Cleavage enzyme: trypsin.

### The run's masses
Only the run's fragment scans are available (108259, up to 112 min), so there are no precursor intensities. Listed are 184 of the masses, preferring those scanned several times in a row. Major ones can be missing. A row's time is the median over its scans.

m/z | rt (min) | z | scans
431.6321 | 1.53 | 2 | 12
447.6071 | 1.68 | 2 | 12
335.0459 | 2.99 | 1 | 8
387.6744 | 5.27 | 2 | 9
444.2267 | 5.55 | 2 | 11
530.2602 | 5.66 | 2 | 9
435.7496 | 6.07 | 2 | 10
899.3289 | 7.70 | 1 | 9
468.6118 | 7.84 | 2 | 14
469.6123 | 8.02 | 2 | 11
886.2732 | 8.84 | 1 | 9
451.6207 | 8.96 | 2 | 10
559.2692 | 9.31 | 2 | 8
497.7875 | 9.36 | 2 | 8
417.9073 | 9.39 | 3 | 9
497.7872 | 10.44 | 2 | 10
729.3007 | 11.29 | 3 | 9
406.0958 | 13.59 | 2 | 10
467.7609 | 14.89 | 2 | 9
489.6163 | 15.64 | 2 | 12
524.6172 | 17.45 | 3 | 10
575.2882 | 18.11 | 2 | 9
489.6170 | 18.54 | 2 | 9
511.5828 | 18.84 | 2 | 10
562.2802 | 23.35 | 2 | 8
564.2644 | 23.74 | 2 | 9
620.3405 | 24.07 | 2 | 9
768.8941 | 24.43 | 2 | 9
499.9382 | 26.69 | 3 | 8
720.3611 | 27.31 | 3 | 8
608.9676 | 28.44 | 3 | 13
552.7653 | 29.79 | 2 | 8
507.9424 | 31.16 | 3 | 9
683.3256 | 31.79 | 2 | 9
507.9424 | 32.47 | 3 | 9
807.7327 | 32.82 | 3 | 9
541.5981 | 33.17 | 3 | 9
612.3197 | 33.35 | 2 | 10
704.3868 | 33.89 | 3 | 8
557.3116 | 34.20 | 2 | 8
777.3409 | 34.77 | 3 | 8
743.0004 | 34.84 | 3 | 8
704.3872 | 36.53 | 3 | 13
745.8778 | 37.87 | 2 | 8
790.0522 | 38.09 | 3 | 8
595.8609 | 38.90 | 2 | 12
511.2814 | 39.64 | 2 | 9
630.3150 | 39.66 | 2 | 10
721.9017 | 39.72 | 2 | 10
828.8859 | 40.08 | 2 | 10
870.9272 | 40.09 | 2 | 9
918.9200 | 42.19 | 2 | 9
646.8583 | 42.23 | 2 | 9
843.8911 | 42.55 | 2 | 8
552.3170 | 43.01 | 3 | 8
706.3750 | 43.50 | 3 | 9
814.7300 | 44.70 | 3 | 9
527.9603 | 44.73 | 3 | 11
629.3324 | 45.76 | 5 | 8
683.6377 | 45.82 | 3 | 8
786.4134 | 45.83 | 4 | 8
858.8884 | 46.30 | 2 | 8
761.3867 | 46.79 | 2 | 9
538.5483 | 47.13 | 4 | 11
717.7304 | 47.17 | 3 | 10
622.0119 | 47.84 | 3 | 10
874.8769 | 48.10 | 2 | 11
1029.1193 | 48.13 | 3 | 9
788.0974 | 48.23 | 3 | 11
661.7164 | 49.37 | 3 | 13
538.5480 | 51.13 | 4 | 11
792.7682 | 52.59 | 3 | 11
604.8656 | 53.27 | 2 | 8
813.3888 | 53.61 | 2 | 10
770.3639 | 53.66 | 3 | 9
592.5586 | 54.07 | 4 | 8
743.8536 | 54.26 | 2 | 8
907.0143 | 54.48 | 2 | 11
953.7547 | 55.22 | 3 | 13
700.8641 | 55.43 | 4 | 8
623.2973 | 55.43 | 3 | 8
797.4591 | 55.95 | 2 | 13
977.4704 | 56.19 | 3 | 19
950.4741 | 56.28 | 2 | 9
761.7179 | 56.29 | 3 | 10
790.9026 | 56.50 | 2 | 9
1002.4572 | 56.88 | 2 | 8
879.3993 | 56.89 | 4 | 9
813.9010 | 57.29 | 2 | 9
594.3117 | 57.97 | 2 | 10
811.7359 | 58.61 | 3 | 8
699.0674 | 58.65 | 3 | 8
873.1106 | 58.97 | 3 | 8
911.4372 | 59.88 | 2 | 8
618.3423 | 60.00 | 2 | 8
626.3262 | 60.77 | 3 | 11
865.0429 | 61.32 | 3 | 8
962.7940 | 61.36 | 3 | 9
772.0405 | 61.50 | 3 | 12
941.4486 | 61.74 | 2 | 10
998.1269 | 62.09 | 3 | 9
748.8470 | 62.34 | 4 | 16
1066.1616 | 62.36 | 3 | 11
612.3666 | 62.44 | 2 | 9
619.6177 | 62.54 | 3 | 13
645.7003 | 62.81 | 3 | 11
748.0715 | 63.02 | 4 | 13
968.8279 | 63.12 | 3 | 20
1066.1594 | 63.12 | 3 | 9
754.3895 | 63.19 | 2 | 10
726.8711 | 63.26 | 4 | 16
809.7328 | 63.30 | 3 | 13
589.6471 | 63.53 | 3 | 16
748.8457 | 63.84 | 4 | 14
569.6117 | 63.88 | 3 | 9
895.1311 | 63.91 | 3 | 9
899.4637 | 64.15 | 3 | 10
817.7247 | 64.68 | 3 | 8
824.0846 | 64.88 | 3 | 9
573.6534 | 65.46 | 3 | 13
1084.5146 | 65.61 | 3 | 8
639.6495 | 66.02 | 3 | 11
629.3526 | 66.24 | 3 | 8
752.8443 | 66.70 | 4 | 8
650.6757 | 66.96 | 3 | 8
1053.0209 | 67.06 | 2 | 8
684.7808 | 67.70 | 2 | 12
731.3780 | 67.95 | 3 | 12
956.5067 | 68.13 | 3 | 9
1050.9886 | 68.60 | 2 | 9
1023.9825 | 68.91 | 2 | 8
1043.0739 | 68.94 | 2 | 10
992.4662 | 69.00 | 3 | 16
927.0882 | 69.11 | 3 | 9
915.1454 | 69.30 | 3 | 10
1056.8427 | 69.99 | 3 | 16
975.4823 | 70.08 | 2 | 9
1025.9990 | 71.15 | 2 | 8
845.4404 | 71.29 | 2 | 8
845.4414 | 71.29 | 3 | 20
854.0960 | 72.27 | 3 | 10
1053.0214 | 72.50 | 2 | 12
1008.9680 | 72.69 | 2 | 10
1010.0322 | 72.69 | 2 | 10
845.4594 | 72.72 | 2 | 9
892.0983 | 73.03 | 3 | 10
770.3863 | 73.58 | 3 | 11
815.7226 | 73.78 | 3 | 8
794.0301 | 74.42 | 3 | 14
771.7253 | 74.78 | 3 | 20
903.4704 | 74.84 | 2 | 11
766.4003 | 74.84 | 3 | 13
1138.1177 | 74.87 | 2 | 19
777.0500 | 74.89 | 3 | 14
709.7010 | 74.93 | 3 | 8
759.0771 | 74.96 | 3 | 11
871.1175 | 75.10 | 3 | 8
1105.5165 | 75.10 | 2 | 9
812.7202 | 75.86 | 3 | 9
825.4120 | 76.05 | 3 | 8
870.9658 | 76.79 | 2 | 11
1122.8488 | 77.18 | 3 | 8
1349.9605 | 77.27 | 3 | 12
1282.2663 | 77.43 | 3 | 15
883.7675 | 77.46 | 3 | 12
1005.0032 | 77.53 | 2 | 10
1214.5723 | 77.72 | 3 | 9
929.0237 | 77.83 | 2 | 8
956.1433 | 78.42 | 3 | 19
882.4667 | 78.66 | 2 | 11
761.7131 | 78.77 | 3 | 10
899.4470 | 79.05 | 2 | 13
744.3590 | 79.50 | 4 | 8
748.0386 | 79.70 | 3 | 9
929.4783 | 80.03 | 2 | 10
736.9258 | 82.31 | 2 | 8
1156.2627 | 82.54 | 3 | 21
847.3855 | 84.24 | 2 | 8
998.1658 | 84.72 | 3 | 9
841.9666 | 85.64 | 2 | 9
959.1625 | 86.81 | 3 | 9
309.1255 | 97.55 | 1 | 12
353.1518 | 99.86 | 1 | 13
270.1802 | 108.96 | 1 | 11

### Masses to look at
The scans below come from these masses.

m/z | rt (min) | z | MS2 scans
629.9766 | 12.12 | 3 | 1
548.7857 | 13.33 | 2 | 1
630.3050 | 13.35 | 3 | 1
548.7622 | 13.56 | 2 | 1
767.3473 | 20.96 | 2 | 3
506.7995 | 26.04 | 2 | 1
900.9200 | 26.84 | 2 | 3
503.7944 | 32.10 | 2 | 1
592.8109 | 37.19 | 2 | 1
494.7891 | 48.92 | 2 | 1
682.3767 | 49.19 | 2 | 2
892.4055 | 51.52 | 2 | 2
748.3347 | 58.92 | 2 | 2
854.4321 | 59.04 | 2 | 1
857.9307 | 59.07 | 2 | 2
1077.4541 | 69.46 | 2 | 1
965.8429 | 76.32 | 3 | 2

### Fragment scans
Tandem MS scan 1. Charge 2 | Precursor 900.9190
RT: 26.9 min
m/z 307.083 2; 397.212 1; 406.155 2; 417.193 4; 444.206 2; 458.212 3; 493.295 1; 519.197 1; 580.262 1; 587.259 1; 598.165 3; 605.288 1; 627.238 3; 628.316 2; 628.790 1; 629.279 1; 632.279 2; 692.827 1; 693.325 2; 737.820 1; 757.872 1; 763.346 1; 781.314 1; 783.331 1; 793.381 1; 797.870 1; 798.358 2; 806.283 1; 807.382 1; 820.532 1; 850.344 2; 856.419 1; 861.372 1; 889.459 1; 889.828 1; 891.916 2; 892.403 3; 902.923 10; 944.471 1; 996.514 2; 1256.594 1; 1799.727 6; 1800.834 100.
Match: STDLQSPESVEHLC[Carbamidomethyl]AK
Posterior probability: 90%
Peak assignments: {"b4": 417.19, "y5": 628.32, "y11^2+": 628.79, "b6": 632.28, "y12^2+": 692.83, "b14-H2O^2+": 783.33, "y14-H2O^2+": 797.87, "y14-NH3^2+": 798.36, "y7": 856.42, "prec-H2O^2+": 891.92, "prec-NH3^2+": 892.40, "y11": 1256.59}

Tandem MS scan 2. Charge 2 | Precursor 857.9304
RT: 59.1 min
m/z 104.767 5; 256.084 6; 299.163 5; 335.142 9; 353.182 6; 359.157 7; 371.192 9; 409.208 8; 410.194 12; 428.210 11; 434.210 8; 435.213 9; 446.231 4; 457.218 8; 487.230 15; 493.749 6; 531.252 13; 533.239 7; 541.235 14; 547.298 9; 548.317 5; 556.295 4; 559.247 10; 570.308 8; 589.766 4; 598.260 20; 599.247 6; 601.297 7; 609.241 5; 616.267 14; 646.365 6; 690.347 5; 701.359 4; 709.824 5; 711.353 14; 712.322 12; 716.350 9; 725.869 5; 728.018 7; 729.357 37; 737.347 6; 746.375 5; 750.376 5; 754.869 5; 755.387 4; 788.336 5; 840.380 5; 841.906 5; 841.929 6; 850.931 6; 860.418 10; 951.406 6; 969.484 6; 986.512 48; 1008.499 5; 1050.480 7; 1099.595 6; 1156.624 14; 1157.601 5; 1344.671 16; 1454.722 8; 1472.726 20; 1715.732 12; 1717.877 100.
Match: ELQGMGIQPDVLVC[Carbamidomethyl]R
Posterior probability: 95%
Peak assignments: {"y2": 335.14, "b3-H2O": 353.18, "b3": 371.19, "b4-H2O": 410.19, "b4": 428.21, "y3": 434.21, "y8^2+": 493.75, "a5": 531.25, "b5-H2O": 541.24, "y4": 547.30, "b5": 559.25, "y10-NH3^2+": 570.31, "b6-H2O": 598.26, "b6-NH3": 599.25, "b6": 616.27, "y5": 646.37, "a7": 701.36, "b7-H2O": 711.35, "b7-NH3": 712.32, "b7": 729.36, "b8-NH3": 840.38, "y8-NH3": 969.48, "y8": 986.51, "y9": 1099.60, "y10": 1156.62, "y12": 1344.67, "y13-H2O": 1454.72, "y13": 1472.73}

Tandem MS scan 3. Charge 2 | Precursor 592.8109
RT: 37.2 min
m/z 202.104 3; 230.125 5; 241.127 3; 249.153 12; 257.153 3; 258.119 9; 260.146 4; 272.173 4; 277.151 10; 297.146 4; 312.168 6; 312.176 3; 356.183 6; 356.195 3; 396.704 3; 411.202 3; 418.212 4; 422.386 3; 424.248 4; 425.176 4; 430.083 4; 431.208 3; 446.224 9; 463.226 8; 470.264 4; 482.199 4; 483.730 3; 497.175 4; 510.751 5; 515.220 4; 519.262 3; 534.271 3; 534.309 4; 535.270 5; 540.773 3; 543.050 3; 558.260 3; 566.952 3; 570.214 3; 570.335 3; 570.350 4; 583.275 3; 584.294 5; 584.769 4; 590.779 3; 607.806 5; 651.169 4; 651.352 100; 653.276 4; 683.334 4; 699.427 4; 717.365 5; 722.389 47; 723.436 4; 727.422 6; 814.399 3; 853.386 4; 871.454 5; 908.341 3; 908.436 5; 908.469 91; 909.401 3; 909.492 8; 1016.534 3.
Match: YIWAPELHR
Posterior probability: 30%
Peak assignments: {"a2": 249.15, "b2": 277.15, "y2": 312.18, "y7-NH3^2+": 446.22, "b3": 463.23, "b4": 534.27, "prec-NH3^2+": 584.29, "y5": 651.35, "y6": 722.39, "y7": 908.47}

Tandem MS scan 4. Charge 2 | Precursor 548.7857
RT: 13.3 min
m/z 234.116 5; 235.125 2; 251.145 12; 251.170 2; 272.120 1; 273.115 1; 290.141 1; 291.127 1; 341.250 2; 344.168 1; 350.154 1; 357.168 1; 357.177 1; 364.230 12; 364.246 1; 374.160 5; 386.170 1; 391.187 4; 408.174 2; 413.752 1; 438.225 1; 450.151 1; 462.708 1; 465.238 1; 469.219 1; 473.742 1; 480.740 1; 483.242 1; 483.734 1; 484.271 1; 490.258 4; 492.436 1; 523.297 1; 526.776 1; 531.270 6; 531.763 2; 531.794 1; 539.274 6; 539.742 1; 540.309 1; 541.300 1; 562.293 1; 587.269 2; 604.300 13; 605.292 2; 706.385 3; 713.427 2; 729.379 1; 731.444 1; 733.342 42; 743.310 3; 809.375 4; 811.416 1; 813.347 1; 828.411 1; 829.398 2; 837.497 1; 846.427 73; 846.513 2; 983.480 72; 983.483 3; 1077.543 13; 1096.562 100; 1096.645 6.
Match: LHLENVTDR
Posterior probability: 99%
Peak assignments: {"b2": 251.15, "y2-NH3": 273.12, "y2": 290.14, "b3": 364.23, "y3-NH3": 374.16, "y3": 391.19, "y8-H2O^2+": 483.24, "y8-NH3^2+": 483.73, "y4": 490.26, "y5-NH3": 587.27, "y5": 604.30, "b6": 706.39, "y6": 733.34, "y7-H2O": 828.41, "y7-NH3": 829.40, "y7": 846.43, "y8": 983.48, "prec": 1096.56}

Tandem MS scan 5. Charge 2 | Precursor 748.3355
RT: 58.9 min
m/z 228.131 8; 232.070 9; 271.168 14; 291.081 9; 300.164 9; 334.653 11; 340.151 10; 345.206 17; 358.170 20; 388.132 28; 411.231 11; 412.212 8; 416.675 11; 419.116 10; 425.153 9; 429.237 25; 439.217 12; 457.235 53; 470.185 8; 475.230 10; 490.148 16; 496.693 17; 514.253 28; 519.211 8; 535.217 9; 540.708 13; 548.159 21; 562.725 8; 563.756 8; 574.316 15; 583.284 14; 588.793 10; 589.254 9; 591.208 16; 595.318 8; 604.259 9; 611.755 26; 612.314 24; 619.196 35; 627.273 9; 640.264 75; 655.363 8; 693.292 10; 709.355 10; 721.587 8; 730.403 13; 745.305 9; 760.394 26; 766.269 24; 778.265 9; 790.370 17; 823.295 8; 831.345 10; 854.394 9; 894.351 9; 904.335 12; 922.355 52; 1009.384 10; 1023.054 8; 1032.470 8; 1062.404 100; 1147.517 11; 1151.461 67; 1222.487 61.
Match: AC[Carbamidomethyl]EEEFGVSAAAGVV
Posterior probability: 99%
Peak assignments: {"int AGV": 228.13, "b2": 232.07, "y4": 345.21, "int EEE": 388.13, "b4": 490.15, "int C[Carbamidomethyl]EEE": 548.16, "y7": 574.32, "a5": 591.21, "b5": 619.20, "y8-H2O": 655.36, "y9": 730.40, "b6": 766.27, "b7": 823.30, "b8-H2O": 904.34, "b8": 922.36, "b9": 1009.38, "b10-H2O": 1062.40, "b11": 1151.46, "b12": 1222.49}

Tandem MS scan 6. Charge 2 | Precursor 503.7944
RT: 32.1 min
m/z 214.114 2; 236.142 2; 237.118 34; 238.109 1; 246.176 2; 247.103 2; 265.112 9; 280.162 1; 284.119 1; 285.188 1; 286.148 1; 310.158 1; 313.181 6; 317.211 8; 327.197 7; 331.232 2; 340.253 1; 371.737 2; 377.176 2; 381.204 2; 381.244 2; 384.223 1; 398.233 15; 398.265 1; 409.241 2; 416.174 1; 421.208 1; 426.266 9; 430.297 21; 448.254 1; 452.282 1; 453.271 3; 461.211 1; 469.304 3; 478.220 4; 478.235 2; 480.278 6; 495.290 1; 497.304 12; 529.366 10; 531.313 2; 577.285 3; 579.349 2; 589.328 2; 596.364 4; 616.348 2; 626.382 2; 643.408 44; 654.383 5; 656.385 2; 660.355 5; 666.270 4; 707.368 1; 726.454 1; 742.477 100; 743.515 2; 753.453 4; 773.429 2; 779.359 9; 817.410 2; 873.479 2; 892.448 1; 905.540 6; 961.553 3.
Match: TYVNVIAVK
Posterior probability: 99%
Peak assignments: {"int VN": 214.11, "a2": 237.12, "y2": 246.18, "b2-H2O": 247.10, "b2": 265.11, "int VNV": 313.18, "y3": 317.21, "int NVI": 327.20, "y7^2+": 371.74, "int YVN": 377.18, "int NVIA": 398.23, "int VNVI": 426.27, "y4": 430.30, "y8^2+": 453.27, "b4": 478.24, "prec-NH3^2+": 495.29, "y5": 529.37, "b5": 577.29, "y6-NH3": 626.38, "y6": 643.41, "y7": 742.48, "y8": 905.54}

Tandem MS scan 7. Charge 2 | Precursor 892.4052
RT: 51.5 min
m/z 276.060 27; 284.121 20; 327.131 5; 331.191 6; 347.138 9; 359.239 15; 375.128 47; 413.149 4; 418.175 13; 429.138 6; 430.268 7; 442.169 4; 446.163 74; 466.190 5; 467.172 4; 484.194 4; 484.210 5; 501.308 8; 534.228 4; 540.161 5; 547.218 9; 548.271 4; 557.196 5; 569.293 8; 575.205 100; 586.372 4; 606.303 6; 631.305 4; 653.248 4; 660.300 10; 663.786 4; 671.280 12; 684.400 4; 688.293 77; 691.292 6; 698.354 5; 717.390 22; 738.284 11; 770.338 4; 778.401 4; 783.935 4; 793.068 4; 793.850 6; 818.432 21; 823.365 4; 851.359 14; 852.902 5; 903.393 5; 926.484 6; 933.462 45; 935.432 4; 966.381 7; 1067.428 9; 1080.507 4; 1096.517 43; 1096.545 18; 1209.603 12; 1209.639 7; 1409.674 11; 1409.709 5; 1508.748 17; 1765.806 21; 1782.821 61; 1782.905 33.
Match: DC[Carbamidomethyl]VAEIYDTDTAAAIR
Posterior probability: 99%
Peak assignments: {"b2": 276.06, "a3": 347.14, "y3": 359.24, "b3": 375.13, "a4": 418.18, "y4": 430.27, "b4": 446.16, "y5": 501.31, "a5": 547.22, "b5-H2O": 557.20, "b5": 575.21, "a6": 660.30, "b6": 688.29, "y7": 717.39, "y8": 818.43, "a7": 823.37, "b7": 851.36, "y9": 933.46, "b8": 966.38, "b9": 1067.43, "y10": 1096.52, "y11": 1209.60, "y13": 1409.67, "y14": 1508.75}

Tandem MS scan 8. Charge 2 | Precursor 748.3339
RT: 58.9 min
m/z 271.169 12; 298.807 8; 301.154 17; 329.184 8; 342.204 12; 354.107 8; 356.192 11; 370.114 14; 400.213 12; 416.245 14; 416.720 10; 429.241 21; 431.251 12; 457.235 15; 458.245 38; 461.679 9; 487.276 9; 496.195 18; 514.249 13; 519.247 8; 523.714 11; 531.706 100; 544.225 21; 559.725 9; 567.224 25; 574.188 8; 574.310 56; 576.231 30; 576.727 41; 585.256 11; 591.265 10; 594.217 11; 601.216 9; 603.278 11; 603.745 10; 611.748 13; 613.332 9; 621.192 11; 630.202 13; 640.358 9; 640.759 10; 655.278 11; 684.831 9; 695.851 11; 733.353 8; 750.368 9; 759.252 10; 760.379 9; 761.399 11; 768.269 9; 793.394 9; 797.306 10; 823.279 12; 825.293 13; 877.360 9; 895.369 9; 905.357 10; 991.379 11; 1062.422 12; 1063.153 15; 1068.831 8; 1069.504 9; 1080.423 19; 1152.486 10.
Match: AC[Carbamidomethyl]EEEFGVSAAAGVV
Posterior probability: 60%
Peak assignments: {"y5": 416.25, "y7": 574.31, "b7": 823.28, "b9-H2O": 991.38, "b10-H2O": 1062.42, "b10": 1080.42}

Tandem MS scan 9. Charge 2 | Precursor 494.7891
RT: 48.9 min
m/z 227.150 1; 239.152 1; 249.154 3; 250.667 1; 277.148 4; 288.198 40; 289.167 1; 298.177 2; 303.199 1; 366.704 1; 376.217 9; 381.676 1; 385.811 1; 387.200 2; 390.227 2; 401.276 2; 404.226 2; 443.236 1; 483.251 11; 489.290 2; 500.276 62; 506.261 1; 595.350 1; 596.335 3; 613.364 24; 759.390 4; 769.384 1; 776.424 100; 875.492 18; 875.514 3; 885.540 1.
Match: IVYLPDIR
Posterior probability: 99%
Peak assignments: {"y2": 288.20, "y5-H2O^2+": 298.18, "b3": 376.22, "y4-NH3": 483.25, "y4": 500.28, "y5-H2O": 595.35, "y5-NH3": 596.34, "y5": 613.36, "y6-NH3": 759.39, "y6": 776.42, "y7": 875.49}

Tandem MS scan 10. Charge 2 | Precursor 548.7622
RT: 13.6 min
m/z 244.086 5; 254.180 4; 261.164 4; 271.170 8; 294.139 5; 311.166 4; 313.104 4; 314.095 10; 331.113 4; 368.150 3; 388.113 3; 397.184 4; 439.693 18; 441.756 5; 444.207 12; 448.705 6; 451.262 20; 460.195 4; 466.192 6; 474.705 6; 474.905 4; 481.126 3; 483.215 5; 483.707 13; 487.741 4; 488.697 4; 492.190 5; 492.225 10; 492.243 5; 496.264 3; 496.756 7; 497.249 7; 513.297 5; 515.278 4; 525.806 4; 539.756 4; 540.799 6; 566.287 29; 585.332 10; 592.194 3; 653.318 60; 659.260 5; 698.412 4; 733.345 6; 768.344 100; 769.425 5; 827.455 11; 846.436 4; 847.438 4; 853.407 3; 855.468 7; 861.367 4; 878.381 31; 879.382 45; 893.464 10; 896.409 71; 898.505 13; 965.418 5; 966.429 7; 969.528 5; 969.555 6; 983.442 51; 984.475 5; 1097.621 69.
Match: LSQDSDYIR
Posterior probability: 99%
Peak assignments: {"y2-NH3": 271.17, "b3-H2O": 311.17, "b4": 444.21, "y7^2+": 448.71, "y3": 451.26, "y8-H2O^2+": 483.22, "y8-NH3^2+": 483.71, "y8^2+": 492.23, "prec-H2O^2+": 539.76, "y4": 566.29, "y5": 653.32, "y6": 768.34, "y7-NH3": 879.38, "y7": 896.41, "y8-H2O": 965.42, "y8": 983.44}

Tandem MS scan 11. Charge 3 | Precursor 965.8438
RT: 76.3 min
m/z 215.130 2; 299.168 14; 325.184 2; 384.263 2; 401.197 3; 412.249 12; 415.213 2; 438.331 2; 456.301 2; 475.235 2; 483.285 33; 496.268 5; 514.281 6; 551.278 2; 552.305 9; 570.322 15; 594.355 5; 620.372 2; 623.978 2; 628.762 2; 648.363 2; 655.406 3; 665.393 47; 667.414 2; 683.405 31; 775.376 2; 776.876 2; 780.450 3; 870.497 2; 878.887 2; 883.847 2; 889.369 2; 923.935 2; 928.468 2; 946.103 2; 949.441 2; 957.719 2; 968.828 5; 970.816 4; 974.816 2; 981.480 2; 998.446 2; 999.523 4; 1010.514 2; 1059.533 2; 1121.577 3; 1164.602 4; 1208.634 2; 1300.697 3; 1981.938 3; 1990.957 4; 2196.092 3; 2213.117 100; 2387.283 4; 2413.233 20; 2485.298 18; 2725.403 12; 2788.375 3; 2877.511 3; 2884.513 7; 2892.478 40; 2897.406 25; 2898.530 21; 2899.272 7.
Match: AVQLASLPPAGDILPNKTPC[Carbamidomethyl]YITGWGR
Posterior probability: 90%
Peak assignments: {"b3": 299.17, "int LPN": 325.18, "y3-NH3": 401.20, "b4": 412.25, "y4": 475.24, "b5": 483.29, "int PPAGDI": 551.28, "b6-H2O": 552.31, "b6": 570.32, "a7": 655.41, "b7-H2O": 665.39, "b7": 683.41, "y13^2+": 775.38, "b8": 780.45, "y20-NH3": 2196.09, "y20": 2213.12, "y22": 2413.23, "y25": 2725.40}

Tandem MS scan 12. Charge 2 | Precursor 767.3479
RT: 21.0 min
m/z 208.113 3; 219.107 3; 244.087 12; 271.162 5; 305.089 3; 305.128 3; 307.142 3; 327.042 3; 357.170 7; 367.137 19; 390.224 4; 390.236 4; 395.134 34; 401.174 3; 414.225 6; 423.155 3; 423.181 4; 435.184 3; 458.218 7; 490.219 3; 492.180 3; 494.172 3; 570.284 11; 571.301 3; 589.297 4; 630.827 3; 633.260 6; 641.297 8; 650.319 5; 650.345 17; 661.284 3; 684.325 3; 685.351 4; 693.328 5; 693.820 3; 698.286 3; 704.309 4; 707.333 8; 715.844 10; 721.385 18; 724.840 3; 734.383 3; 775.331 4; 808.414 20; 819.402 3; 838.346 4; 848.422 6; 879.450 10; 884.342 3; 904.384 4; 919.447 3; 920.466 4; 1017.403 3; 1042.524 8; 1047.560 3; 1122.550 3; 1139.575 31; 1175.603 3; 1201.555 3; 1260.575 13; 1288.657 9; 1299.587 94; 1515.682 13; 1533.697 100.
Match: SFC[Carbamidomethyl]PYASAPYKDK
Posterior probability: 99%
Peak assignments: {"a3": 367.14, "y3": 390.24, "b3": 395.13, "b4": 492.18, "y10^2+": 570.28, "y11-H2O^2+": 641.30, "y5": 650.35, "y6": 721.39, "y7": 808.41, "y8": 879.45, "b8": 884.34, "y9": 1042.52, "y10-NH3": 1122.55, "y10": 1139.58, "y11": 1299.59, "prec": 1533.70}

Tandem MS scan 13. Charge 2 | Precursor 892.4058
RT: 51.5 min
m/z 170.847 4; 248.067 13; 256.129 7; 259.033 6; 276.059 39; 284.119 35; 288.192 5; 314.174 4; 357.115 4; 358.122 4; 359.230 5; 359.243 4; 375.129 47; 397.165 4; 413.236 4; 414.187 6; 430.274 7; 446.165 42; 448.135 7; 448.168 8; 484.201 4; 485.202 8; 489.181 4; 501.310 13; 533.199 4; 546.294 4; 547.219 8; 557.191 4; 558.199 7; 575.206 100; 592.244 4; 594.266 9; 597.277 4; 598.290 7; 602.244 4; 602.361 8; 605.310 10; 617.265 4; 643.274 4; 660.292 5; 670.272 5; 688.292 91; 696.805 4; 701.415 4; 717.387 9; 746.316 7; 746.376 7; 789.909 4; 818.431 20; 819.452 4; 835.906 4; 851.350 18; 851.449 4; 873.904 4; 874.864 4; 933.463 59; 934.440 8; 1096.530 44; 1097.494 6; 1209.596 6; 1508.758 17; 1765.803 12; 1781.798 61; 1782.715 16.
The same precursor as scan 7 and at about the same time. Recurring here: scan 7's y4, y5, y7, y8, y9, y10, y11 and y14.
Match: DC[Carbamidomethyl]VAEIYDTDTAAAIR
Posterior probability: 99%
Peak assignments: {"a2": 248.07, "b2": 276.06, "b3-H2O": 357.12, "y3": 359.24, "b3": 375.13, "int VAEI": 413.24, "y4": 430.27, "b4": 446.17, "y5": 501.31, "a5": 547.22, "b5-H2O": 557.19, "b5": 575.21, "y6": 602.36, "y11^2+": 605.31, "b6-H2O": 670.27, "b6": 688.29, "y7": 717.39, "y14-NH3^2+": 746.38, "y8": 818.43, "b7": 851.35, "y9": 933.46, "y10": 1096.53, "y11": 1209.60, "y14": 1508.76}

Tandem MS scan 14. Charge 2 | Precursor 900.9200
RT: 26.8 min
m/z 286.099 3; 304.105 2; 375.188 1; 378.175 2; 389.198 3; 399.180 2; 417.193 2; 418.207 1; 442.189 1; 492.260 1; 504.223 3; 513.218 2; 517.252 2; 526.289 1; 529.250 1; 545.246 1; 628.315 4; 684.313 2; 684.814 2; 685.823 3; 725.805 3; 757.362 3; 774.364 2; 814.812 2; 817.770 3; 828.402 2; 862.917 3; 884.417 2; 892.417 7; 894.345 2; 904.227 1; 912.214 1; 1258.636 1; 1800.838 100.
Match: STDLQSPESVEHLC[Carbamidomethyl]AK
Posterior probability: 90%
Peak assignments: {"b3-H2O": 286.10, "b3": 304.11, "y3": 378.18, "a4": 389.20, "b4-H2O": 399.18, "b4": 417.19, "a5": 517.25, "b5": 545.25, "y5": 628.32, "y12-NH3^2+": 684.31, "y12-NH3^2+ M+1": 684.81, "y6": 757.36}

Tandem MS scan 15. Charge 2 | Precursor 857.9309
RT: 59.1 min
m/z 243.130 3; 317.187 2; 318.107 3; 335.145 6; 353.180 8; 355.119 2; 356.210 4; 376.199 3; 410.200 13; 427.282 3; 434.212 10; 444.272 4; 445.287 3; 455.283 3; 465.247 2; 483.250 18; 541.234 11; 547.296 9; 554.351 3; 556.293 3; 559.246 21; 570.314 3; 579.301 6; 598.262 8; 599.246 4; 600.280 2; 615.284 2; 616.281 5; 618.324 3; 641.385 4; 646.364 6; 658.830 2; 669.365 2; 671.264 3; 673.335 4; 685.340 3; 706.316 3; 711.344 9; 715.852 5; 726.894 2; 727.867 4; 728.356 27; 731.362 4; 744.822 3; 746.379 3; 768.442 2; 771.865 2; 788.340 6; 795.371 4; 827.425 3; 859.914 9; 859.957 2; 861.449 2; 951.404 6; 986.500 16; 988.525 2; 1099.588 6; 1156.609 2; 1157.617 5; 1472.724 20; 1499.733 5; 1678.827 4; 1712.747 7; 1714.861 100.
Same precursor as scan 2 and at about the same time. Shared peaks include scan 2's y2, y3, y4, y5, y8, y9, y10 and y13.
Match: ELQGMGIQPDVLVC[Carbamidomethyl]R
Posterior probability: 99%
Peak assignments: {"b2": 243.13, "y2": 335.15, "b3-H2O": 353.18, "b4-H2O": 410.20, "y3": 434.21, "b5-H2O": 541.23, "y4": 547.30, "b5": 559.25, "b6-H2O": 598.26, "b6-NH3": 599.25, "b6": 616.28, "y5": 646.36, "b7-H2O": 711.34, "y13-H2O^2+": 727.87, "y13-NH3^2+": 728.36, "y8": 986.50, "y9": 1099.59, "y10": 1156.61, "y13": 1472.72}

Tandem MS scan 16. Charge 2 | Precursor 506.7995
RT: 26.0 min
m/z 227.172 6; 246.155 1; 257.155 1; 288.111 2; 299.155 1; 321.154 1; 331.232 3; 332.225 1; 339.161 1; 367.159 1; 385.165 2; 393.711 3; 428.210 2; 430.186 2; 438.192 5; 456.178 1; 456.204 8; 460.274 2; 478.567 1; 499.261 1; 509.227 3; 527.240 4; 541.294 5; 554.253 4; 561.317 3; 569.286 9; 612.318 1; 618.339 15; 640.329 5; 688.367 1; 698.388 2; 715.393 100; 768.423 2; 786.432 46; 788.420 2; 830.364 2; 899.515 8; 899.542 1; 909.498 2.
Match: LLAPGTEAIK
Posterior probability: 99%
Peak assignments: {"b2": 227.17, "y3": 331.23, "y8^2+": 393.71, "int PGTEA": 456.20, "y4": 460.27, "y5": 561.32, "int PGTEAI": 569.29, "y6": 618.34, "y7": 715.39, "y8-H2O": 768.42, "y8": 786.43, "y9": 899.52}

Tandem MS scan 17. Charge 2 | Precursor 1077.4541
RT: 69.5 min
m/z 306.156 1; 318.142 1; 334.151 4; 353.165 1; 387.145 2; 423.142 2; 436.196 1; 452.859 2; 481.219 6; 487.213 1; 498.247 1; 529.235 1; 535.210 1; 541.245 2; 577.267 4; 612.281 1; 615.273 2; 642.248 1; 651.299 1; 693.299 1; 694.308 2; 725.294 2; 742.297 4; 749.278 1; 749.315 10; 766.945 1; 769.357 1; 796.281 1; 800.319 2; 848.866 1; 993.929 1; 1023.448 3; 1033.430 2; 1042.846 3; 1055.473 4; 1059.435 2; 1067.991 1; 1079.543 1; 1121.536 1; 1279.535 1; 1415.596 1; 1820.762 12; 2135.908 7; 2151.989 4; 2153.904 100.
Match: FWFC[Carbamidomethyl]TGSQDLYGDEC[Carbamidomethyl]LR
Posterior probability: 90%
Peak assignments: {"a2": 306.16, "b2": 334.15, "b3": 481.22, "y4": 577.27, "b5": 742.30, "y6": 749.32, "y15": 1820.76}

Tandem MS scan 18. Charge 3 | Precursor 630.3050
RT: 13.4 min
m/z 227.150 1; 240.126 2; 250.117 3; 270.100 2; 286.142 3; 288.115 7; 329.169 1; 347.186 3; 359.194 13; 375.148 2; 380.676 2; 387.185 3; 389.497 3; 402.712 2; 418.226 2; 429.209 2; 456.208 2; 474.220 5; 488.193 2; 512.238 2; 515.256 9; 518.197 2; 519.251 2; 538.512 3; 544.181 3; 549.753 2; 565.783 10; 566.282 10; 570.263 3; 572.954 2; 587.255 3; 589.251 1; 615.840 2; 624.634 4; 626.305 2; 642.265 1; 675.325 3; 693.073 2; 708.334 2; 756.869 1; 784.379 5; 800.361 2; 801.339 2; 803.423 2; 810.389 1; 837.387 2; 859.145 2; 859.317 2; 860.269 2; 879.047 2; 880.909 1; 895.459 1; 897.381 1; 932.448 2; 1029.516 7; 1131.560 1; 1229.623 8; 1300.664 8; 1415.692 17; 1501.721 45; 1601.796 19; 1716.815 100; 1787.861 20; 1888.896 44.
Match: TADVSDAVTPEKEQAAQ[Deamidated]K
Posterior probability: 95%
Peak assignments: {"b3": 288.12, "y6-H2O^2+": 329.17, "y3": 347.19, "b4": 387.19, "y4": 418.23, "b5-H2O": 456.21, "b5": 474.22, "y9^2+": 515.26, "y10^2+": 565.78, "y10^2+ M+1": 566.28, "b6": 589.25, "prec-NH3^3+": 624.63, "b7-H2O": 642.27, "y6": 675.33, "y7": 803.42, "y8": 932.45, "y9": 1029.52, "y11": 1229.62, "y12": 1300.66, "y13": 1415.69, "y15": 1601.80, "y16": 1716.82, "y17": 1787.86, "prec": 1888.90}

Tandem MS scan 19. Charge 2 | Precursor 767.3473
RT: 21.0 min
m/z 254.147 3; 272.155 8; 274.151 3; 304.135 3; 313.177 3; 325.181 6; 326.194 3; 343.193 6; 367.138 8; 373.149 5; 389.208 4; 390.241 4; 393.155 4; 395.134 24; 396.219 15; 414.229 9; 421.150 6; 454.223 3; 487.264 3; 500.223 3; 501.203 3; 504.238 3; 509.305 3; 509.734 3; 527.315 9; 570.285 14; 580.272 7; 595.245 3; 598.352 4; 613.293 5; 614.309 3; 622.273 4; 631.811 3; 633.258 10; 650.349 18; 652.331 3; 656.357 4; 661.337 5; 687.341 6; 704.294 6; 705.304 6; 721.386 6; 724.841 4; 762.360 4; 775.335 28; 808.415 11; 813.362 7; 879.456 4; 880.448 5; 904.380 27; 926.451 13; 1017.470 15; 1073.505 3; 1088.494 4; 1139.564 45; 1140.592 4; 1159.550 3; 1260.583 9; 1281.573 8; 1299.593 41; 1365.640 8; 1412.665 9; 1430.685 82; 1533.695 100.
Same precursor as scan 12 and at about the same time. The peaks in common include scan 12's y3, y5, y6, y7, y8, y10, y10^2+ and y11.
Match: SFC[Carbamidomethyl]PYASAPYKDK
Posterior probability: 99%
Peak assignments: {"a3": 367.14, "y3": 390.24, "b3": 395.13, "int C[Carbamidomethyl]PY": 421.15, "int PYKD": 504.24, "y10^2+": 570.29, "y5": 650.35, "y6": 721.39, "y7": 808.42, "y8": 879.46, "y10": 1139.56, "y11-H2O": 1281.57, "y11": 1299.59, "prec": 1533.70}

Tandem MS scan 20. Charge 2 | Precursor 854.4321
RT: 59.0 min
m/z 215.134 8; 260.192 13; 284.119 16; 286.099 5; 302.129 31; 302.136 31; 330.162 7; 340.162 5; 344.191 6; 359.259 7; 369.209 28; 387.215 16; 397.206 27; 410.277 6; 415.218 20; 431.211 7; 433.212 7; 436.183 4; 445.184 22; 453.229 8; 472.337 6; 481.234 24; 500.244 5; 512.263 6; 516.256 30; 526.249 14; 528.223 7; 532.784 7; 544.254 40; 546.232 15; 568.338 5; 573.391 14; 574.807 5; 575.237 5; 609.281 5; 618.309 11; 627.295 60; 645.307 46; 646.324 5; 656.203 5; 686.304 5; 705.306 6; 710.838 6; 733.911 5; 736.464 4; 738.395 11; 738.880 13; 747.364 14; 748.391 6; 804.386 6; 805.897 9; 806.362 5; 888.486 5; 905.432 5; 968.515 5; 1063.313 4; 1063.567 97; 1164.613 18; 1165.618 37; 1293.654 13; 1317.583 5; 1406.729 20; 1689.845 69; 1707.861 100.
Match: VDSIETPDDYTLVIK
Posterior probability: 99%
Peak assignments: {"y2": 260.19, "b3-H2O": 284.12, "b3": 302.14, "int SIE": 330.16, "y3": 359.26, "b4-H2O": 397.21, "b4": 415.22, "int SIET": 431.21, "b5-H2O": 526.25, "b5": 544.25, "y5": 573.39, "b6-H2O": 627.30, "b6": 645.31, "int PDDYTL": 705.31, "y6": 736.46, "y13-H2O^2+": 738.40, "y13-NH3^2+": 738.88, "y9": 1063.57, "y10": 1164.61, "y11": 1293.65, "y12": 1406.73, "prec": 1707.86}

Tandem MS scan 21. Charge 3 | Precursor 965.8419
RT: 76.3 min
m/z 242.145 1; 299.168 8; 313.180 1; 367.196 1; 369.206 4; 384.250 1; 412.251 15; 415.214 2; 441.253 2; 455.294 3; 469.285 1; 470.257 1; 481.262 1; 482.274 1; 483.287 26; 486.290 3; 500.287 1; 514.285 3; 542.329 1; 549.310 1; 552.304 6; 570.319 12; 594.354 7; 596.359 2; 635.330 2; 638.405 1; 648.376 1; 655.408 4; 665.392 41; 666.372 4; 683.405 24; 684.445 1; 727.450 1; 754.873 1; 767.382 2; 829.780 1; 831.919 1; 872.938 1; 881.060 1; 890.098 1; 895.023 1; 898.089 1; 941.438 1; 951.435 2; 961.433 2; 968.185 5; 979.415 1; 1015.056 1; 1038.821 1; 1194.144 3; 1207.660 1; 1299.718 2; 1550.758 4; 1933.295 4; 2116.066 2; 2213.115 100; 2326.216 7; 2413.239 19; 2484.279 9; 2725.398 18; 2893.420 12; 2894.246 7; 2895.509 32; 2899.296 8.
The same precursor as scan 11 and at about the same time. The peaks in common include that scan's b3, b4, b5, b6, b7, y20, y22 and y25.
Match: AVQLASLPPAGDILPNKTPC[Carbamidomethyl]YITGWGR
Posterior probability: 90%
Peak assignments: {"b3": 299.17, "b4": 412.25, "a5": 455.29, "b5": 483.29, "a6": 542.33, "b6-H2O": 552.30, "b6": 570.32, "a7": 655.41, "b7-H2O": 665.39, "b7-NH3": 666.37, "b7": 683.41, "y14^2+": 831.92, "y19": 2116.07, "y20": 2213.12, "y21": 2326.22, "y22": 2413.24, "y23": 2484.28, "y25": 2725.40, "prec": 2895.51}

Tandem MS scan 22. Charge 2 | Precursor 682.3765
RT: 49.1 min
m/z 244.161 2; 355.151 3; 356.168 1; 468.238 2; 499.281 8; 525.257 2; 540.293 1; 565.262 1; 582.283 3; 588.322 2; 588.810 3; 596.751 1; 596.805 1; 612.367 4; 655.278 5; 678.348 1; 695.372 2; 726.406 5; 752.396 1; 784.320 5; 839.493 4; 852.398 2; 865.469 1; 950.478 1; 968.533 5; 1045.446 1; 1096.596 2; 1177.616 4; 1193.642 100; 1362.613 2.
Match: GLPQELNLPSAPK
Posterior probability: 99%
Peak assignments: {"y2": 244.16, "int LPQE": 468.24, "y5": 499.28, "b5": 525.26, "y10-NH3^2+": 540.29, "int PQELN": 582.28, "y11-H2O^2+": 588.32, "y11-NH3^2+": 588.81, "y6": 612.37, "y7": 726.41, "b7": 752.40, "y8": 839.49, "b8": 865.47, "y9": 968.53, "y10": 1096.60, "y11": 1193.64}

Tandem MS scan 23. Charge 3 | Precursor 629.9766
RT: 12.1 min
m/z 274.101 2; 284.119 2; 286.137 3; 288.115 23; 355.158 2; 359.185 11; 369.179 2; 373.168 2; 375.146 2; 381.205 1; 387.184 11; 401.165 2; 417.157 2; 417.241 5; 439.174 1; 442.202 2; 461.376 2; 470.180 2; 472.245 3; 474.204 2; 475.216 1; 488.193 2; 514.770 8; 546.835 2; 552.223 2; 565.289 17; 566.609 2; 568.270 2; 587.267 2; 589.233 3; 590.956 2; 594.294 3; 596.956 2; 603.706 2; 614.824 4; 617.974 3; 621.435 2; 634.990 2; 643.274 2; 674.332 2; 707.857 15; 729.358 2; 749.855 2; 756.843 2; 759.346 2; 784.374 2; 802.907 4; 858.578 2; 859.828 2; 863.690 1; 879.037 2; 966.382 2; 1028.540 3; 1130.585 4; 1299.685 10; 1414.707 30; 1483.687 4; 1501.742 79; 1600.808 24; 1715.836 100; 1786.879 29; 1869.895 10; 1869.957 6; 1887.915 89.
Compared with scan 18, the neutral mass is about 0.99 Da lighter. Shared peaks include that scan's b3 and b4. Shifted by that mass, divided by the ion's charge: scan 18's y4 to 417.24, y6 to 674.33, y9 to 1028.54, y9^2+ to 514.77, y10^2+ to 565.29.
Match: TADVSDAVTPEKEQAAQK
Posterior probability: 99%
Peak assignments: {"int SDA": 274.10, "int ADV": 286.14, "b3": 288.12, "b4-H2O": 369.18, "int ADVS": 373.17, "b4": 387.18, "int DVSD": 417.16, "y4": 417.24, "y9^2+": 514.77, "y10^2+": 565.29, "b6": 589.23, "y11^2+": 614.82, "y6": 674.33, "y13^2+": 707.86, "b8": 759.35, "y9": 1028.54, "y12": 1299.69, "y13": 1414.71, "y14": 1501.74, "y15": 1600.81, "y16": 1715.84, "y17": 1786.88, "prec": 1887.92}

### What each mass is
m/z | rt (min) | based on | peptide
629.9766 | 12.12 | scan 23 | TADVSDAVTPEKEQAAQK
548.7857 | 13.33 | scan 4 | LHLENVTDR
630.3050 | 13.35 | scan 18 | TADVSDAVTPEKEQAAQ[Deamidated]K
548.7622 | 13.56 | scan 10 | LSQDSDYIR
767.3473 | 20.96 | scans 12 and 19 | SFC[Carbamidomethyl]PYASAPYKDK
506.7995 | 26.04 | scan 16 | LLAPGTEAIK
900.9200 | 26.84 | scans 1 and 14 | STDLQSPESVEHLC[Carbamidomethyl]AK
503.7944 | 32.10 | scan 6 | TYVNVIAVK
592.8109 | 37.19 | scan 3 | YIWAPELHR (only a guess)
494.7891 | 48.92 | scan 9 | IVYLPDIR
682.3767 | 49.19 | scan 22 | GLPQELNLPSAPK
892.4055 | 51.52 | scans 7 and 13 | DC[Carbamidomethyl]VAEIYDTDTAAAIR
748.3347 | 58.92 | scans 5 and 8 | AC[Carbamidomethyl]EEEFGVSAAAGVV
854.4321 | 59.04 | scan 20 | VDSIETPDDYTLVIK
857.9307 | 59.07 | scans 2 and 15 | ELQGMGIQPDVLVC[Carbamidomethyl]R
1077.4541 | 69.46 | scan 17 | FWFC[Carbamidomethyl]TGSQDLYGDEC[Carbamidomethyl]LR
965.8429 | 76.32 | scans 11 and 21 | AVQLASLPPAGDILPNKTPC[Carbamidomethyl]YITGWGR